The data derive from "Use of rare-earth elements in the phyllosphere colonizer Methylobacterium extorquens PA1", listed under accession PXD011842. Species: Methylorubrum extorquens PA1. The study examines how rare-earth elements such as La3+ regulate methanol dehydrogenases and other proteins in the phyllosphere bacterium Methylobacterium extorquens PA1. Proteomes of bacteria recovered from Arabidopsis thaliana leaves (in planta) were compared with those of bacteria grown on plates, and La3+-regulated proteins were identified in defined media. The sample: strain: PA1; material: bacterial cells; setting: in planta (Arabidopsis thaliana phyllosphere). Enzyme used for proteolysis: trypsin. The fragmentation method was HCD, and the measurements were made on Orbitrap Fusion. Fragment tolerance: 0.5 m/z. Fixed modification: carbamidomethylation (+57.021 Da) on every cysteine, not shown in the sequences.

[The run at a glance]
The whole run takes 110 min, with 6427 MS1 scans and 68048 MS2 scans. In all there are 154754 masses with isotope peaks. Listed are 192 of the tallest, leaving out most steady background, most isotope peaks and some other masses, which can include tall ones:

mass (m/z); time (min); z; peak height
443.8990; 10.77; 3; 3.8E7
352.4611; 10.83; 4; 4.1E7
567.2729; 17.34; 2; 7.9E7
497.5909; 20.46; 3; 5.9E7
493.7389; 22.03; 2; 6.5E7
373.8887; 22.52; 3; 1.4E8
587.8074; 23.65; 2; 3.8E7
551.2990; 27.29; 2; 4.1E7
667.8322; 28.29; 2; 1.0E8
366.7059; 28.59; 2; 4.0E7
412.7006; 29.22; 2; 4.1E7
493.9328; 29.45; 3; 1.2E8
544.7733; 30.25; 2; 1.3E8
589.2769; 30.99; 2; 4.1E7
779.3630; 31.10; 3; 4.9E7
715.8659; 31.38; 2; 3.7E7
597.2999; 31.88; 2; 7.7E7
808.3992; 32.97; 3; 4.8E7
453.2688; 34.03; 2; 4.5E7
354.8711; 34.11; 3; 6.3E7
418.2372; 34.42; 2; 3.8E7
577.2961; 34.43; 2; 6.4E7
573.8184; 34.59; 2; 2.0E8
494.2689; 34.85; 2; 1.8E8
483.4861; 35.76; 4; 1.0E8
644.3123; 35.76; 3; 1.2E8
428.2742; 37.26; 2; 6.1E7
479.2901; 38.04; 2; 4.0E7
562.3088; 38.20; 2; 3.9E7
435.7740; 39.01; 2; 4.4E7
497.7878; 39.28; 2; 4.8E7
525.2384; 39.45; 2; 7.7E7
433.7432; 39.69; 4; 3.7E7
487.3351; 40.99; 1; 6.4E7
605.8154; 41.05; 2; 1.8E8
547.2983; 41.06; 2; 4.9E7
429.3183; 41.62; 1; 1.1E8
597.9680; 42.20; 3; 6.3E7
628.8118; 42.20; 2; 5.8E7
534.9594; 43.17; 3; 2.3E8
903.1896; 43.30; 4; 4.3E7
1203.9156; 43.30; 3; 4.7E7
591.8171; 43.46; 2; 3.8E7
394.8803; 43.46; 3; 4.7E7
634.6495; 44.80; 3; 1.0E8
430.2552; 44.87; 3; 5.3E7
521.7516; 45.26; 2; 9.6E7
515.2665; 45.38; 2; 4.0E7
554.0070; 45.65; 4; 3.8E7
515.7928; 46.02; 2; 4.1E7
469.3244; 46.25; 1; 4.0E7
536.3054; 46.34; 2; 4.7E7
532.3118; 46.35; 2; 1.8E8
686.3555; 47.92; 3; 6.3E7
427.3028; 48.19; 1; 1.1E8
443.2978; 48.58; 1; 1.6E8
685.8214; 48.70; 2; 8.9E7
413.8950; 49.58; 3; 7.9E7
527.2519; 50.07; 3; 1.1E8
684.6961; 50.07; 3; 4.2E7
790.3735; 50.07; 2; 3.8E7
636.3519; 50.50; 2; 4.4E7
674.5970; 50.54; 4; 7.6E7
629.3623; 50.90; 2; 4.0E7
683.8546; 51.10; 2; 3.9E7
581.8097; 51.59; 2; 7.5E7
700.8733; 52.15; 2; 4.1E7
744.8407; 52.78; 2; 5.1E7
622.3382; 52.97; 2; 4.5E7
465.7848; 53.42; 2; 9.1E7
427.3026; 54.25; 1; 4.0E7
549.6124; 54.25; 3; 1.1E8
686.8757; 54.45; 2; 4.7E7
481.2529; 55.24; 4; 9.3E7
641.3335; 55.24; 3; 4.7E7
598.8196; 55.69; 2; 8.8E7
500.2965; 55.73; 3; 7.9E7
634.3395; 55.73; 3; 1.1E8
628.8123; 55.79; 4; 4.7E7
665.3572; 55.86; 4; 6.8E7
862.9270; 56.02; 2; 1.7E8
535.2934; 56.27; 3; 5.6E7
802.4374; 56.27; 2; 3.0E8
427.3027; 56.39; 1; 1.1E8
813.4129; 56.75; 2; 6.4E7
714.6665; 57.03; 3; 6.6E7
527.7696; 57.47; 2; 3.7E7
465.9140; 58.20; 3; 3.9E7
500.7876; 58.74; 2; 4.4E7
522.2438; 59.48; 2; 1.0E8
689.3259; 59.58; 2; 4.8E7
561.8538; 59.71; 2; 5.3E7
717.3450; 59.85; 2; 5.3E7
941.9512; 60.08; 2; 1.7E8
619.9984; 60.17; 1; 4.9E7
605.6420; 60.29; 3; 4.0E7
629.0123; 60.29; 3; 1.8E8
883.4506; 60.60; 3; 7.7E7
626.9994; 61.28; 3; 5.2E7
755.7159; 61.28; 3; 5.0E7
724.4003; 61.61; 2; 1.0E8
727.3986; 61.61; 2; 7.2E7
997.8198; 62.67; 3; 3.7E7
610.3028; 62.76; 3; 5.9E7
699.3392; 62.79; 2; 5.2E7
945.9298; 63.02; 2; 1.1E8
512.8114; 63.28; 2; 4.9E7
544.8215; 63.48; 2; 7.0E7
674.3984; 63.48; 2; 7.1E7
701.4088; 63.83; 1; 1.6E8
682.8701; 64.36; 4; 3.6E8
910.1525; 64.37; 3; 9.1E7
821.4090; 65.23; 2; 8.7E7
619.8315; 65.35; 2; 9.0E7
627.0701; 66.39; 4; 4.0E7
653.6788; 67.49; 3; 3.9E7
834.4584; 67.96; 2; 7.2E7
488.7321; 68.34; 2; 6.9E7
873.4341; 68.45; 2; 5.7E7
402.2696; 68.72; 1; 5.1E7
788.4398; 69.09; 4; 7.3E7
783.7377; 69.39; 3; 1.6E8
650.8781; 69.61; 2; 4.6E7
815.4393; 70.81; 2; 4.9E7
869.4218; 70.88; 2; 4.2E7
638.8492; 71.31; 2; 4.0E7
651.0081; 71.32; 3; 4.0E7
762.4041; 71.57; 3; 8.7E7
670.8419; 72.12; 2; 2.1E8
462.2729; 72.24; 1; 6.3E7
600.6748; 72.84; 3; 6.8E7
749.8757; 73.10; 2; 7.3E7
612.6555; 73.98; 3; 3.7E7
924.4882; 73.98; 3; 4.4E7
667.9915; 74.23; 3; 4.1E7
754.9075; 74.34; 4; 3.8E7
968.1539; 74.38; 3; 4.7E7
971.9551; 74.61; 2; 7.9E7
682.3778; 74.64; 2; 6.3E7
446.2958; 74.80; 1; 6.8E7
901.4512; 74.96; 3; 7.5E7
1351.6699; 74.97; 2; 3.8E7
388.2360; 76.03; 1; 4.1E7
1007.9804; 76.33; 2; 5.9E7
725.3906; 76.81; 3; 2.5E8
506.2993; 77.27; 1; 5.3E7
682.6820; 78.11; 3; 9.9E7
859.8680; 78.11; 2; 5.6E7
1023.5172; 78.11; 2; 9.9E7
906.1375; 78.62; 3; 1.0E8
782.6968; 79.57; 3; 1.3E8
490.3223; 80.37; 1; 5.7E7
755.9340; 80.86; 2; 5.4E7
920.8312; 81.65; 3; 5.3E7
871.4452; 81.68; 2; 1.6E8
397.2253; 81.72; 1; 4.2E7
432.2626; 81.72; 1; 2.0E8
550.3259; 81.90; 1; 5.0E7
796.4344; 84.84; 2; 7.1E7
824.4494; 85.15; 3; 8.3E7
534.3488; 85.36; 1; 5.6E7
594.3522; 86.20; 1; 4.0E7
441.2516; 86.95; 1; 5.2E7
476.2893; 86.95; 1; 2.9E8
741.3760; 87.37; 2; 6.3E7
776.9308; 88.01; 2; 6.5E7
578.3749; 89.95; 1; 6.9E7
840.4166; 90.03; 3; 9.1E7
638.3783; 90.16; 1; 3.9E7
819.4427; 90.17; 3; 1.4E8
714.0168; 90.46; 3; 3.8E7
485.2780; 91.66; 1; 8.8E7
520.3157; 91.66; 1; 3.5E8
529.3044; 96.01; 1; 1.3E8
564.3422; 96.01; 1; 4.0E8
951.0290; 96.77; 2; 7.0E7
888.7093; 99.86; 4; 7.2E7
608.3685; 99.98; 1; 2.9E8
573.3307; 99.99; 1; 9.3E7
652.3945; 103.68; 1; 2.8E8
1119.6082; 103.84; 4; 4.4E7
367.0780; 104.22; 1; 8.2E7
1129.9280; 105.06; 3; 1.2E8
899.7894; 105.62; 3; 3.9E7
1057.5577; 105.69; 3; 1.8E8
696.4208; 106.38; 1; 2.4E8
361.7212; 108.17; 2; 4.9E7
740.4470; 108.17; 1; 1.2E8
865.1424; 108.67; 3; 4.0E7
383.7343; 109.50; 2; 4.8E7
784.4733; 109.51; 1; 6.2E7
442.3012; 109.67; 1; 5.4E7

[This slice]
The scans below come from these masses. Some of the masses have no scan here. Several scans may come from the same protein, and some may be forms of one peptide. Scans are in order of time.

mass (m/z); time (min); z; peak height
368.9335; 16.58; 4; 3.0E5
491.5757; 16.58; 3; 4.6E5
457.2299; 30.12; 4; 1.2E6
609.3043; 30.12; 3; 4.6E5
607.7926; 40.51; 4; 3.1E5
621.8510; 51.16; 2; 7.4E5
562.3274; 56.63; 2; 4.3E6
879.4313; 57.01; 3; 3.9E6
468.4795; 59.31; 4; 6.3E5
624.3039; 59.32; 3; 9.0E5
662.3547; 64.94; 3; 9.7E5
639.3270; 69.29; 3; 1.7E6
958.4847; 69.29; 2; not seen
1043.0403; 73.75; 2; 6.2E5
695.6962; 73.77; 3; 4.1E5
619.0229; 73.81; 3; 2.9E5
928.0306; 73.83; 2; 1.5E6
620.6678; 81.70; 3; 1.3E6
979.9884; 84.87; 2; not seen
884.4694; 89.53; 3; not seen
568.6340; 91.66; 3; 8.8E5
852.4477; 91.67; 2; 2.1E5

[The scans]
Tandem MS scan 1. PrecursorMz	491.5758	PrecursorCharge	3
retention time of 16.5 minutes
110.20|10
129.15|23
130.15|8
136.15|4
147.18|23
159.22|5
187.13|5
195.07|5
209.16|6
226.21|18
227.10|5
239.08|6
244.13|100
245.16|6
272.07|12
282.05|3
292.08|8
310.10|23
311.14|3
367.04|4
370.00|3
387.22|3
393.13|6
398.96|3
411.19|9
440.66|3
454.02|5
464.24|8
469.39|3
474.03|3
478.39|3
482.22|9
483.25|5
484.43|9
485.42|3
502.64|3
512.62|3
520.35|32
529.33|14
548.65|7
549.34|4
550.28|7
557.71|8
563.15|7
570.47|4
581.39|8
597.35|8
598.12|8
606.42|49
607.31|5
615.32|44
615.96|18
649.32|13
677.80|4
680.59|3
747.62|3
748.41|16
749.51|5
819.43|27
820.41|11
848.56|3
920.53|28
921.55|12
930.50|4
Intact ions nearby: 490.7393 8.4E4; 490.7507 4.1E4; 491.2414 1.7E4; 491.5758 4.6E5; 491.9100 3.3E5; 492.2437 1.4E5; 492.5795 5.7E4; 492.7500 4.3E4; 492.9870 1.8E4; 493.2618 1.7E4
Match: DGHTAVVYDRDPK
Estimated confidence: firm
From: Decarboxylating 6-phosphogluconate dehydrogenase (gnd, A0AAX3WGV5, Methylorubrum extorquens)
Peak identities:
H immonium 110.20
y1-18 129.15
Y immonium 136.15
y1 147.18
y2-18 226.21
y2 244.13
b3-18 292.08
b3 310.10
b4-18 393.13
b4 411.19
b5-18 464.24
b5 482.22
b10^2 557.71
b6 581.39
b11-18^2 606.42
b11^2 615.32

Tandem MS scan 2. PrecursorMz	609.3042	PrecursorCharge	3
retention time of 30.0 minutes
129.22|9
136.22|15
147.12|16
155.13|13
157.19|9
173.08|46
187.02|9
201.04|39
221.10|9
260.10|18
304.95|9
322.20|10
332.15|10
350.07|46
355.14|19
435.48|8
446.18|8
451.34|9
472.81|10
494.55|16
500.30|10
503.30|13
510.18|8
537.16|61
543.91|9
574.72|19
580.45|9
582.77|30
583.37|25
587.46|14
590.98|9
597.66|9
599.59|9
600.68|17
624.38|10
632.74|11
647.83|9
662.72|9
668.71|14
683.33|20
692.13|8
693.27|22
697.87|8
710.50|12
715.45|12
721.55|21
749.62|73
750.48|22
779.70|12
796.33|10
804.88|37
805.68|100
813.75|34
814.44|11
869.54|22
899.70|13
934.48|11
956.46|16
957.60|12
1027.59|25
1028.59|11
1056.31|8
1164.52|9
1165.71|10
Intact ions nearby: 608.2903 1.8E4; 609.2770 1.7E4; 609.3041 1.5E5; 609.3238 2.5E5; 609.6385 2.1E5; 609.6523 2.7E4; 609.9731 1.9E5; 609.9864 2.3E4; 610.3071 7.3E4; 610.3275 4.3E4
Match: AEQGYIHAGPSGAGHFVK
Estimated confidence: firm
From: Decarboxylating 6-phosphogluconate dehydrogenase (gnd, A0AAX3WGV5, Methylorubrum extorquens)
Peak identities:
Y immonium 136.22
y1 147.12
a2 173.08
b2 201.04
y12^2 582.77
y5 587.46
y7 715.45
y15^2 749.62
y16^2 813.75
y10 956.46
y10 13C 957.60
y11 1027.59
y11 13C 1028.59
y12 1164.52

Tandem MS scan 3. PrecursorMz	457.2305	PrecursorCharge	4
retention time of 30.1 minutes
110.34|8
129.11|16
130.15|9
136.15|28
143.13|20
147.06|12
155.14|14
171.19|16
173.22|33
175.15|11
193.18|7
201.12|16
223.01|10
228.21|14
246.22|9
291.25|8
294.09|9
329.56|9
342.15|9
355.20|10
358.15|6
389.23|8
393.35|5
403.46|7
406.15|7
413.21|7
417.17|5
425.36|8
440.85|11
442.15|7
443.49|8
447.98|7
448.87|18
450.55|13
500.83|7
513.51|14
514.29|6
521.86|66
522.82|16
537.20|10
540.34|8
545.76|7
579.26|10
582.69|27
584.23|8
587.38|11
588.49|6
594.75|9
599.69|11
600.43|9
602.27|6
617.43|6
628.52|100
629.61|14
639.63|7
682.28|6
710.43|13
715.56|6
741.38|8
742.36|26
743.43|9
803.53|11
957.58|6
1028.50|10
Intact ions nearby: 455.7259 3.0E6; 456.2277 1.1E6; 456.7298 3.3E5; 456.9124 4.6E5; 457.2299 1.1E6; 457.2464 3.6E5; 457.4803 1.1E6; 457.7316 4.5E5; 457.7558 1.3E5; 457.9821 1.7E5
The same neutral mass as scan 2, in a different charge state and at about the same time. The peaks in common include that scan's b2, y1, y5, y7 and y12^2.
Match: AEQGYIHAGPSGAGHFVK
Estimated confidence: firm
From: Decarboxylating 6-phosphogluconate dehydrogenase (gnd, A0AAX3WGV5, Methylorubrum extorquens)
Peak identities:
H immonium 110.34
y1-18 129.11
Y immonium 136.15
y1 147.06
a2 173.22
b2 201.12
y2-18 228.21
y2 246.22
y12^3 389.23
y3 393.35
y9^2 450.55
b16-18^3 521.86
y12^2 582.69
y5 587.38
y5 13C 588.49
y7 715.56

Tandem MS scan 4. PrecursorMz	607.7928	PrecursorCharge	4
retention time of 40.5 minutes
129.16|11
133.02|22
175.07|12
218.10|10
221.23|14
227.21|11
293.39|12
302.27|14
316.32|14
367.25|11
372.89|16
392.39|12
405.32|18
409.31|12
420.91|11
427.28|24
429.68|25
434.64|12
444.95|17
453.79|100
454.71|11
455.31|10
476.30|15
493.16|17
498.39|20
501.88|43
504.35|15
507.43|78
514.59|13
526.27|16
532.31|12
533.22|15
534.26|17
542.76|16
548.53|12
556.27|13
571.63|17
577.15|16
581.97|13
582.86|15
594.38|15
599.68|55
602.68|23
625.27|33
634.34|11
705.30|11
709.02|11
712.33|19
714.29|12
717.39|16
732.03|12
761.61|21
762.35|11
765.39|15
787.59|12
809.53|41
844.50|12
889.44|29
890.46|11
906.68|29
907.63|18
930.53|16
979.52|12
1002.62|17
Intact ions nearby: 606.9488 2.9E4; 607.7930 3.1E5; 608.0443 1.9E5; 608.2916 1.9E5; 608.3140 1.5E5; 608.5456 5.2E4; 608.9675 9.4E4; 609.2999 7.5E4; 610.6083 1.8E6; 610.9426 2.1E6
Match: WHHAVEEICGSDTPPSVTHLR
Estimated confidence: firm
From: Thioredoxin reductase (trxB, A0A1S1P1D4, Methylorubrum extorquens)
Peak identities:
y1 175.07
b5^2 316.32
y8^2 453.79
b8^2 501.88
y9^2 or a4 504.35
y4 526.27
b4 532.31
b9^2 581.97
y5 625.27
y6 712.33
y7 809.53
b7 889.44
b7 13C 890.46
y8 906.68
y8 13C 907.63
b8 or b18^2 1002.62

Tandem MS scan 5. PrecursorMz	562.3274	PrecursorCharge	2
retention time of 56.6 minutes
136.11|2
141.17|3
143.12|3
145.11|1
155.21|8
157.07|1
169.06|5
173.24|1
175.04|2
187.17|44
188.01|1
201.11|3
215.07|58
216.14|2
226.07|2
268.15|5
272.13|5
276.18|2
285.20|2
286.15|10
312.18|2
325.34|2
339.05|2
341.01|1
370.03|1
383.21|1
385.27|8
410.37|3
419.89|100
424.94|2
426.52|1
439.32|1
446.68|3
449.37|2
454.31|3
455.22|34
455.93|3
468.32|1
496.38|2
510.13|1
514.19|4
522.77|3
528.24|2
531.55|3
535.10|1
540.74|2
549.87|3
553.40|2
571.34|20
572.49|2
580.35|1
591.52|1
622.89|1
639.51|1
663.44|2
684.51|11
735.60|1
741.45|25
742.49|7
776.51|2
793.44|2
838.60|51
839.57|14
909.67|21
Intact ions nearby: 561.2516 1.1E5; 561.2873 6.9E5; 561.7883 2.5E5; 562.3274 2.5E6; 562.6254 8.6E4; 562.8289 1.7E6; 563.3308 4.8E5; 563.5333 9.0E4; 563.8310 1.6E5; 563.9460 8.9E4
Match: TLAPGLGEIPR
Estimated confidence: firm
From: Decarboxylating 6-phosphogluconate dehydrogenase (gnd, A0AAX3WGV5, Methylorubrum extorquens)
Peak identities:
y1 175.04
a2 187.17
b2 215.07
b3-18 268.15
y2 272.13
b3 286.15
y3 385.27
y8^2 419.89
y9^2 455.22
y4 514.19
y5 571.34
y5 13C 572.49
y6 684.51
y7 741.45
y7 13C 742.49
y8 838.60
y8 13C 839.57
y9 909.67

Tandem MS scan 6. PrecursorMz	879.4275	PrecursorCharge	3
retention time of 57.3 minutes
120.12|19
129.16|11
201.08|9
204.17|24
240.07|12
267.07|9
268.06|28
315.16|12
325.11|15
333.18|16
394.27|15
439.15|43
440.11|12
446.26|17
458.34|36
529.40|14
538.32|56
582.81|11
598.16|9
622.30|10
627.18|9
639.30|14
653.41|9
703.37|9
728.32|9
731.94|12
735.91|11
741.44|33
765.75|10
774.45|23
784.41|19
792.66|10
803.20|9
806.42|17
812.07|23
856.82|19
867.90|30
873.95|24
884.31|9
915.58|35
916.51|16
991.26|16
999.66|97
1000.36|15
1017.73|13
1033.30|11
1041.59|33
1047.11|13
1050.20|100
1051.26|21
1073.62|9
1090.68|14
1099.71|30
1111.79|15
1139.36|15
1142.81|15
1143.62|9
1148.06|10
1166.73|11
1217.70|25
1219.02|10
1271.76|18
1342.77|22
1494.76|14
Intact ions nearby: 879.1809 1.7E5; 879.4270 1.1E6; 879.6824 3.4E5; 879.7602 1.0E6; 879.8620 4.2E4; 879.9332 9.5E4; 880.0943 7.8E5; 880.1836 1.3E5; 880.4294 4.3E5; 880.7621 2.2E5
Match: unidentified

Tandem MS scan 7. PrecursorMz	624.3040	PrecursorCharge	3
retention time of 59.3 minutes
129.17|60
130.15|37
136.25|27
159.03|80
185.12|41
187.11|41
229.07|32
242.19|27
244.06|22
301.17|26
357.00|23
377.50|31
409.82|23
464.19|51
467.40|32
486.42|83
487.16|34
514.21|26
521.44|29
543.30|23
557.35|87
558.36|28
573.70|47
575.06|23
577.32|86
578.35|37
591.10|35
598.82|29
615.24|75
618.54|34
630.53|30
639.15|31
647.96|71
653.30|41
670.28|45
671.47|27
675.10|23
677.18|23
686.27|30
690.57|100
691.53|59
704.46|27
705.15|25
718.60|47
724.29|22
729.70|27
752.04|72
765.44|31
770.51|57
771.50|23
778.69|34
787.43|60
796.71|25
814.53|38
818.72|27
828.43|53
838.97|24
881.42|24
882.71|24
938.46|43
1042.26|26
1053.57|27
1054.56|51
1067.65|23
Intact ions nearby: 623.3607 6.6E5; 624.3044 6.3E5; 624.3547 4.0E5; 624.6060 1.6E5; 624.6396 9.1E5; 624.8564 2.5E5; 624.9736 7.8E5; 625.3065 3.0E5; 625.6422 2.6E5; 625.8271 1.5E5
Match: SREDESYADKLLSAMR
Estimated confidence: firm
From: Decarboxylating 6-phosphogluconate dehydrogenase (gnd, A0AAX3WGV5, Methylorubrum extorquens)
Peak identities:
Y immonium 136.25
b3^2 187.11
b2 244.06
y7^2 409.82
y4 464.19
y8^2 467.40
y14^3 543.30
y5 577.32
y5 13C 578.35
b10^2 591.10
precursor-18^3 618.54
b11^2 647.96
y6 690.57
y6 13C 691.53
b6 or b12^2 704.46
y14^2 814.53
y7 818.72
b8 938.46
b9 1053.57

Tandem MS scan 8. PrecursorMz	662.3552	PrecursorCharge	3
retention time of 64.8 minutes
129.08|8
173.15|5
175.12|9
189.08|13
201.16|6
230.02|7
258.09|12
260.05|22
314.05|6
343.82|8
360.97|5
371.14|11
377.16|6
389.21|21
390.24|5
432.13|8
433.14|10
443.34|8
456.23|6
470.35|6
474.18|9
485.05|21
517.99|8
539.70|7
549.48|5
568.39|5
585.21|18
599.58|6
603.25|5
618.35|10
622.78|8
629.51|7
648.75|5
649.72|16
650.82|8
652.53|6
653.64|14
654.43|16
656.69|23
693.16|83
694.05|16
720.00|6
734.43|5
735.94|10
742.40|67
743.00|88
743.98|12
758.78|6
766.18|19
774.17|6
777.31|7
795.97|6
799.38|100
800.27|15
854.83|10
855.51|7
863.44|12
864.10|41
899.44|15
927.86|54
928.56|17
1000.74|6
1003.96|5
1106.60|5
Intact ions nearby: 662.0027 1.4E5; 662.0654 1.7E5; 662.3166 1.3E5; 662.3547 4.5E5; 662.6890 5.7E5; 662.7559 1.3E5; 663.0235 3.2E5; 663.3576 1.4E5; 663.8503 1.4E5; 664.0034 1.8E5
Match: MGAEIVSEAEGGRVPLTLR
Estimated confidence: firm
From: 3-phosphoshikimate 1-carboxyvinyltransferase (aroA, B7KZL6, Methylorubrum extorquens)
Peak identities:
y1 175.12
b2 189.08
b3 260.05
b4-18 or y3-18 371.14
y3 or b4 389.21
a5 474.18
y9^2 485.05
y10^2 549.48
y11^2 585.21
y5 599.58
y12^2 649.72
precursor-18^3 656.69
y13^2 693.16
y14^2 or b15^2 742.40
y16^2 863.44
y17^2 899.44
y18^2 927.86

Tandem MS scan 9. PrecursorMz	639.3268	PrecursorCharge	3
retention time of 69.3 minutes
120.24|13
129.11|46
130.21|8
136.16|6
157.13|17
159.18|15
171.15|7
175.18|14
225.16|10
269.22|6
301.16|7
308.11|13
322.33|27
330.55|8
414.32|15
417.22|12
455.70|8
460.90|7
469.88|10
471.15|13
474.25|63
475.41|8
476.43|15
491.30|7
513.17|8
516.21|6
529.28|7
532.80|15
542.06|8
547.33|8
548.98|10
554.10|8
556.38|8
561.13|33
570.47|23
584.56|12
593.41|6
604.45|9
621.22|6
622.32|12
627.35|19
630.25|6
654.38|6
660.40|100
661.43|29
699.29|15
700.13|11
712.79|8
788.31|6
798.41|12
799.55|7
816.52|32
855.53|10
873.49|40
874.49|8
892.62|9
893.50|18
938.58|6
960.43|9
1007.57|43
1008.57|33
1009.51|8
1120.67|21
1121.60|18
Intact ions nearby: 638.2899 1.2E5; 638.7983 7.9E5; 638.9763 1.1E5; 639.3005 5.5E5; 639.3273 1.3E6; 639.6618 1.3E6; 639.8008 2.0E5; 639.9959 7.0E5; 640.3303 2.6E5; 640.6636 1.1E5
Match: GIHYIDVGTSGGVWGLER
Estimated confidence: firm
From: Decarboxylating 6-phosphogluconate dehydrogenase (gnd, A0AAX3WGV5, Methylorubrum extorquens)
Peak identities:
Y immonium 136.16
y1-18 157.13
W immonium 159.18
b2 171.15
y1 175.18
b3 308.11
y3 417.22
b9-18^2 469.88
b4 471.15
y4 474.25
y4 13C 475.41
b10-18^2 513.17
a5 556.38
b12-18^2 570.47
y5 660.40
y5 13C 661.43
b6 699.29
b7 or y7-18 798.41
y7 816.52
b8 855.53
y8 873.49
y8 13C 874.49
b9-18 938.58
y9 960.43

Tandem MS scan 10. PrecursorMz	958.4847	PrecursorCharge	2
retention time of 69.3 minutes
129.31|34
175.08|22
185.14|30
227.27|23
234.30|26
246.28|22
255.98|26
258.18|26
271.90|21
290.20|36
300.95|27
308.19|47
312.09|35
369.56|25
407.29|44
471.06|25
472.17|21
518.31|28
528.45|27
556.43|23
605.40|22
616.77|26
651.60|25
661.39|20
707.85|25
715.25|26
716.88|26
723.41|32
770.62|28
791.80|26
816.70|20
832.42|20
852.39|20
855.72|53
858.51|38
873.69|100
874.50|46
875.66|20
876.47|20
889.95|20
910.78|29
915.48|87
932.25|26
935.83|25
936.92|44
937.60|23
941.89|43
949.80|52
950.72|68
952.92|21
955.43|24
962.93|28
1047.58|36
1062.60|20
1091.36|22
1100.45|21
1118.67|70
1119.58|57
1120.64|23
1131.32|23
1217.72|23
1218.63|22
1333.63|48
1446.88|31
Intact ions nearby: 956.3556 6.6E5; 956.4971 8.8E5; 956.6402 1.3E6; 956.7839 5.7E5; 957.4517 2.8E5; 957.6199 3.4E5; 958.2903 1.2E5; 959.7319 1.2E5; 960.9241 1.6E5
The same neutral mass as scan 9, in a different charge state and at about the same time. Shared peaks include scan 9's b3, b8, y1, y7 and y8.
Match: GIHYIDVGTSGGVWGLER
Estimated confidence: good
From: Decarboxylating 6-phosphogluconate dehydrogenase (gnd, A0AAX3WGV5, Methylorubrum extorquens)
Peak identities:
y1 175.08
b3-18 290.20
b3 308.19
a5 556.43
y14^2 723.41
a7 770.62
y7 816.70
b8 855.72
y8 873.69
y8 13C 874.50
precursor-18^2 949.80
y11 1118.67
y11 13C 1119.58
y12 1217.72
y12 13C 1218.63

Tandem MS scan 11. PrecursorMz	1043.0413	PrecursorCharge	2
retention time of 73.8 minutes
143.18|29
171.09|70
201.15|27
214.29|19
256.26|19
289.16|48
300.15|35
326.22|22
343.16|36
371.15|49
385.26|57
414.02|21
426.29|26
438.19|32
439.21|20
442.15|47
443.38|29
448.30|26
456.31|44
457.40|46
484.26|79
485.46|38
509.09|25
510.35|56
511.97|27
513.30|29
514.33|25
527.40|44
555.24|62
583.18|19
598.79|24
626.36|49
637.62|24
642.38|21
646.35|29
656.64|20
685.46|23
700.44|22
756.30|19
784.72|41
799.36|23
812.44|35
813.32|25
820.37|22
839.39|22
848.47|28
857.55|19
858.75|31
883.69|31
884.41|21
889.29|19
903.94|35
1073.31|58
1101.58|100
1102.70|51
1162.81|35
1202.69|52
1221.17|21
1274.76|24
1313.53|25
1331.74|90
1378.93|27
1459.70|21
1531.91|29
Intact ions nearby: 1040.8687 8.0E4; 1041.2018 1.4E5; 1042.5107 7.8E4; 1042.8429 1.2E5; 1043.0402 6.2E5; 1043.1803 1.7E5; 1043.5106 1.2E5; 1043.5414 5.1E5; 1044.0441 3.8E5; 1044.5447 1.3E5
Match: AVEALAAEGATPASSLEDLAAK
Estimated confidence: firm
From: Decarboxylating 6-phosphogluconate dehydrogenase (gnd, A0AAX3WGV5, Methylorubrum extorquens)
Peak identities:
a2 143.18
b2 171.09
y2-17 201.15
y3 289.16
b3 300.15
a4 343.16
b4 371.15
y4-17 385.26
a5 456.31
b5 484.26
b6 555.24
b7 626.36
y13^2 637.62
y6 646.35
b9 812.44
y19-18^2 884.41
y11 1101.58
y11 13C 1102.70
y12 1202.69
y15 1459.70

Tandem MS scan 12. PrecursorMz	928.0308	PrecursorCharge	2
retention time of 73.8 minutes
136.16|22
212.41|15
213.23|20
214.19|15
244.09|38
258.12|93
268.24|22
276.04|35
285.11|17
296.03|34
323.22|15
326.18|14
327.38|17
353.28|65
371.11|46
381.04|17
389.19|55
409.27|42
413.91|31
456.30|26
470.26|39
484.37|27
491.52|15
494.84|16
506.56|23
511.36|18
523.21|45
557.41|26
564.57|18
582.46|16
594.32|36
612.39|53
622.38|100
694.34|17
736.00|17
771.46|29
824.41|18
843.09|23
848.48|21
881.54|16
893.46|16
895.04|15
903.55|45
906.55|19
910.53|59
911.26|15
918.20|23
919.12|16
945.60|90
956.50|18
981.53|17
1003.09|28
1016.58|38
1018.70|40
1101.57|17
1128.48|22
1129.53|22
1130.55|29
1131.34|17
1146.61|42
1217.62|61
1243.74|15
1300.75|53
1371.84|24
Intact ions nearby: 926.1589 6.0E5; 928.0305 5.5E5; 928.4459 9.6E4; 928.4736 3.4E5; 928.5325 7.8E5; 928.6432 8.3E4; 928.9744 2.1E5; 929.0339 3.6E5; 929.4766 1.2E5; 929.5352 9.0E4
Match: SAVLLAGLNAPGTTTVIEK
Estimated confidence: firm
From: 3-phosphoshikimate 1-carboxyvinyltransferase (aroA, B7KZL6, Methylorubrum extorquens)
Peak identities:
b3 258.12
y2 276.04
b4-18 353.28
b4 371.11
y3 389.19
a5 456.30
y4-18 470.26
b5 484.37
b7-18 594.32
b7 612.39
y12^2 622.38
y8 848.48
b10-17 893.46
b10 910.53
y9 945.60
y10 1016.58
y11 1130.55
y12 1243.74
y13 1300.75
y14 1371.84

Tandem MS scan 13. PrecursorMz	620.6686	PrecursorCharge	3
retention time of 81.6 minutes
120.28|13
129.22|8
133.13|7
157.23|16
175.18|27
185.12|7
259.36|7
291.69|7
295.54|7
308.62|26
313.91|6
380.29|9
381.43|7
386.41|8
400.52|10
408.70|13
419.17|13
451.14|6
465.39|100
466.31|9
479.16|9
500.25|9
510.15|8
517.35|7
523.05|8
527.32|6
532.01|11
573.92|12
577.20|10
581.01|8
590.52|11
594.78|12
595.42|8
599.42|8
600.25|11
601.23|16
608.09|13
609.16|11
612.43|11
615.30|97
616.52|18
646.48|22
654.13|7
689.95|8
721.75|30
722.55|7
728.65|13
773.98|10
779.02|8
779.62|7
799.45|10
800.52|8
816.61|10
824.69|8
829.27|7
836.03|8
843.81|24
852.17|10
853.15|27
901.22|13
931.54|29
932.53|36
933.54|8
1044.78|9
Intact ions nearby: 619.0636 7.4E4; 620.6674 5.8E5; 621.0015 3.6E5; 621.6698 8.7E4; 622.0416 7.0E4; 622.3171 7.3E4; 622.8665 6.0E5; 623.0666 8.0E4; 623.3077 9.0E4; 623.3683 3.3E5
Match: RFDLNLGDIAEVWRR
Estimated confidence: firm
From: Decarboxylating 6-phosphogluconate dehydrogenase (gnd, A0AAX3WGV5, Methylorubrum extorquens)
Peak identities:
F immonium 120.28
a1 129.22
y1 175.18
y3^2 259.36
b6^2 380.29
b7^2 or y6^2 408.70
b3 419.17
y7^2 465.39
y3-17 500.25
y3 517.35
y8^2 or b9^2 523.05
y10^2 608.09
b5 646.48
y12^2 721.75
y13^2 779.02
y6-17 or b7-17 799.45
y6 or b7 816.61
b14^2 or y14-18^2 843.81
b8 931.54
y8 or b9 1044.78

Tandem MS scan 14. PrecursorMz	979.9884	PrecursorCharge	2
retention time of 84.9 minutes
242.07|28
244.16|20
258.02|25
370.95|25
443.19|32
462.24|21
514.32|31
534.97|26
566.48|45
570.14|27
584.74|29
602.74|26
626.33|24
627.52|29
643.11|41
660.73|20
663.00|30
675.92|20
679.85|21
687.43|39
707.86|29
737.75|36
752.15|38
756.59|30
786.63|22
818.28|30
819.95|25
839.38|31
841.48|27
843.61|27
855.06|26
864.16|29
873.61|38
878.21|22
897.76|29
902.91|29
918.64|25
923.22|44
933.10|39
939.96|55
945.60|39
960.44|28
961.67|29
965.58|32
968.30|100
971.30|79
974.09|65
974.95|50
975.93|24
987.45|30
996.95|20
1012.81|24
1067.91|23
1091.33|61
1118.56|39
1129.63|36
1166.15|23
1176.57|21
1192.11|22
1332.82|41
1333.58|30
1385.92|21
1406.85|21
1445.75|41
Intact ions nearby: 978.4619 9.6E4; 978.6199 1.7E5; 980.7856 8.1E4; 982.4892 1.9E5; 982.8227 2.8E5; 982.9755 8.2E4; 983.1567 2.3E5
Match: (carb)-GIHYIDVGTSGGVWGLER
Estimated confidence: speculative
From: Decarboxylating 6-phosphogluconate dehydrogenase (gnd, A0AAX3WGV5, Methylorubrum extorquens), if the peptide is right
Peak identities:
b4 514.32
b5 627.52
b7 841.48
y8 873.61
y9 960.44
precursor-18^2 971.30
y11 1118.56
y13 1332.82
y14 1445.75

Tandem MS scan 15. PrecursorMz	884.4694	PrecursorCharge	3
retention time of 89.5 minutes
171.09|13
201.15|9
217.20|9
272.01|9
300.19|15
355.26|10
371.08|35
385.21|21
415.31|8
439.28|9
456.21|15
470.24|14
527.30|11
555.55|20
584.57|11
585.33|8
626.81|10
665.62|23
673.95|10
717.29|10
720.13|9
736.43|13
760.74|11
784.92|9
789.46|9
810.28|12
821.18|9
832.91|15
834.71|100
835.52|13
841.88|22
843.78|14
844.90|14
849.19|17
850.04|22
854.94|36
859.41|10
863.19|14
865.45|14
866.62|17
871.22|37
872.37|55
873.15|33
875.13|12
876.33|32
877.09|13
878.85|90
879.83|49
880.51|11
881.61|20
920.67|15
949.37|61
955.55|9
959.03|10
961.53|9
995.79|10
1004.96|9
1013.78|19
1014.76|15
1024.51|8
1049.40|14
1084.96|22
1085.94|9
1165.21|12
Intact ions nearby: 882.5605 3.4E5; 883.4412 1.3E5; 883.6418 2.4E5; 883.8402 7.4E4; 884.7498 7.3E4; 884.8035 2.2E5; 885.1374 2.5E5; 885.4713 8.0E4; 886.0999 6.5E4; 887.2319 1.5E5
Against scan 11, this peptide measures about 566.32 Da heavier. The peaks in common include that scan's b2, b3 and b4. Shifted by that mass, divided by the ion's charge: that scan's y13^2 to 920.67 (y18^2 here).
Match: AVEALAAEGATPASSLEDLAAKLEAPR
Estimated confidence: good
From: Decarboxylating 6-phosphogluconate dehydrogenase (gnd, A0AAX3WGV5, Methylorubrum extorquens)
Peak identities:
b2 171.09
y2 or a3 272.01
b3 300.19
b4 371.08
b17^2 or y24^3 784.92
y16^2 834.71
b10-18 865.45
precursor-18^3 878.85
y18^2 920.67
y19^2 949.37
y20^2 1013.78
y21^2 1049.40
y22^2 1084.96

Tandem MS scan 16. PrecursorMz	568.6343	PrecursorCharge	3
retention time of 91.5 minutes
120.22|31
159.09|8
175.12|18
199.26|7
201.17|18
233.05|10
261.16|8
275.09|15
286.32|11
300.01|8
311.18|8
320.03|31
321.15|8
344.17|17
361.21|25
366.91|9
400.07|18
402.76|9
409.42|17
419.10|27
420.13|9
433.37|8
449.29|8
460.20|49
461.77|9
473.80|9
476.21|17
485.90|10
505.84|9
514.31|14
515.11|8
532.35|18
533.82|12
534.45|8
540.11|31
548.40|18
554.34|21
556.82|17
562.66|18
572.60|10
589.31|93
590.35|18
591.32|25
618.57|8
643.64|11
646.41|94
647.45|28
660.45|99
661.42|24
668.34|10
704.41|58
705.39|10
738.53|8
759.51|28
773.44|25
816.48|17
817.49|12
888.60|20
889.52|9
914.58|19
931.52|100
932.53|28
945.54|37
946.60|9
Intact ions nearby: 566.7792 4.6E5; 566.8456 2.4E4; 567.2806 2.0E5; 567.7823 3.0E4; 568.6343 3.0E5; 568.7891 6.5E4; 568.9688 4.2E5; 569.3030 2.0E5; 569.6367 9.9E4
Relative to scan 13, the neutral mass is about 156.10 Da lighter. The peaks in common include that scan's b5, b8 and y1. Shifted by that mass, divided by the ion's charge: that scan's y3 to 361.21 (y2 here), y12^2 to 643.64 (y11^2 here).
Match: RFDLNLGDIAEVWR
Estimated confidence: firm
From: Decarboxylating 6-phosphogluconate dehydrogenase (gnd, A0AAX3WGV5, Methylorubrum extorquens)
Peak identities:
F immonium 120.22
W immonium 159.09
y1 175.12
y2 361.21
y3 460.20
b4 532.35
y4 589.31
y4 13C 590.35
y11^2 643.64
b5 646.41
b5 13C 647.45
y5 660.45
y5 13C 661.42
b6 759.51
y6 773.44
b7 816.48
y7 888.60
y7 13C 889.52
b8 931.52
b8 13C 932.53
y8 945.54
y8 13C 946.60

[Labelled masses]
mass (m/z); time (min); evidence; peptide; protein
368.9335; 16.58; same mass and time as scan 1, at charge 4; DGHTAVVYDRDPK; gnd
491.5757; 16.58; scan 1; DGHTAVVYDRDPK; gnd
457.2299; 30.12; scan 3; AEQGYIHAGPSGAGHFVK; gnd
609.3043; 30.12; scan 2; AEQGYIHAGPSGAGHFVK; gnd
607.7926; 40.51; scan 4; WHHAVEEICGSDTPPSVTHLR; trxB
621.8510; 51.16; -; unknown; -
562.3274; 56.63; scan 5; TLAPGLGEIPR; gnd
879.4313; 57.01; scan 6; unknown; -
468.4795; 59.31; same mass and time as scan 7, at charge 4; SREDESYADKLLSAMR; gnd
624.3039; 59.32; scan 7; SREDESYADKLLSAMR; gnd
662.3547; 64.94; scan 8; MGAEIVSEAEGGRVPLTLR; aroA
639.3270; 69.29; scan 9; GIHYIDVGTSGGVWGLER; gnd
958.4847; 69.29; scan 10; GIHYIDVGTSGGVWGLER; gnd
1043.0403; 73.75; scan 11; AVEALAAEGATPASSLEDLAAK; gnd
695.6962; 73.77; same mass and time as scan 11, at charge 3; AVEALAAEGATPASSLEDLAAK; gnd
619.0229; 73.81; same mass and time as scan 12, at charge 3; SAVLLAGLNAPGTTTVIEK; aroA
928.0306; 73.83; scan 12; SAVLLAGLNAPGTTTVIEK; aroA
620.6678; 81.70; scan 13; RFDLNLGDIAEVWRR; gnd
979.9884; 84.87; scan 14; (carb)-GIHYIDVGTSGGVWGLER (only a guess); gnd, if the peptide is right
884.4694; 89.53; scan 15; AVEALAAEGATPASSLEDLAAKLEAPR; gnd
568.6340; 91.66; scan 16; RFDLNLGDIAEVWR; gnd
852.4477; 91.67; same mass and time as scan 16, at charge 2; RFDLNLGDIAEVWR; gnd

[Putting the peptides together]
- Scans 1, 2, 3, 5, 7, 9, 10, 11, 13, 15 and 16: 9 peptides of Decarboxylating 6-phosphogluconate dehydrogenase (gnd, A0AAX3WGV5, Methylorubrum extorquens). These scans cover residues 22-61, 112-129, 151-161, 172-189, 223-237 and 299-314 of its 330 residues. Scan 14 may belong here too.
- Scans 8 and 12: 2 peptides of 3-phosphoshikimate 1-carboxyvinyltransferase (aroA, B7KZL6, Methylorubrum extorquens). These scans cover residues 141-159 and 180-198 of its 453 residues.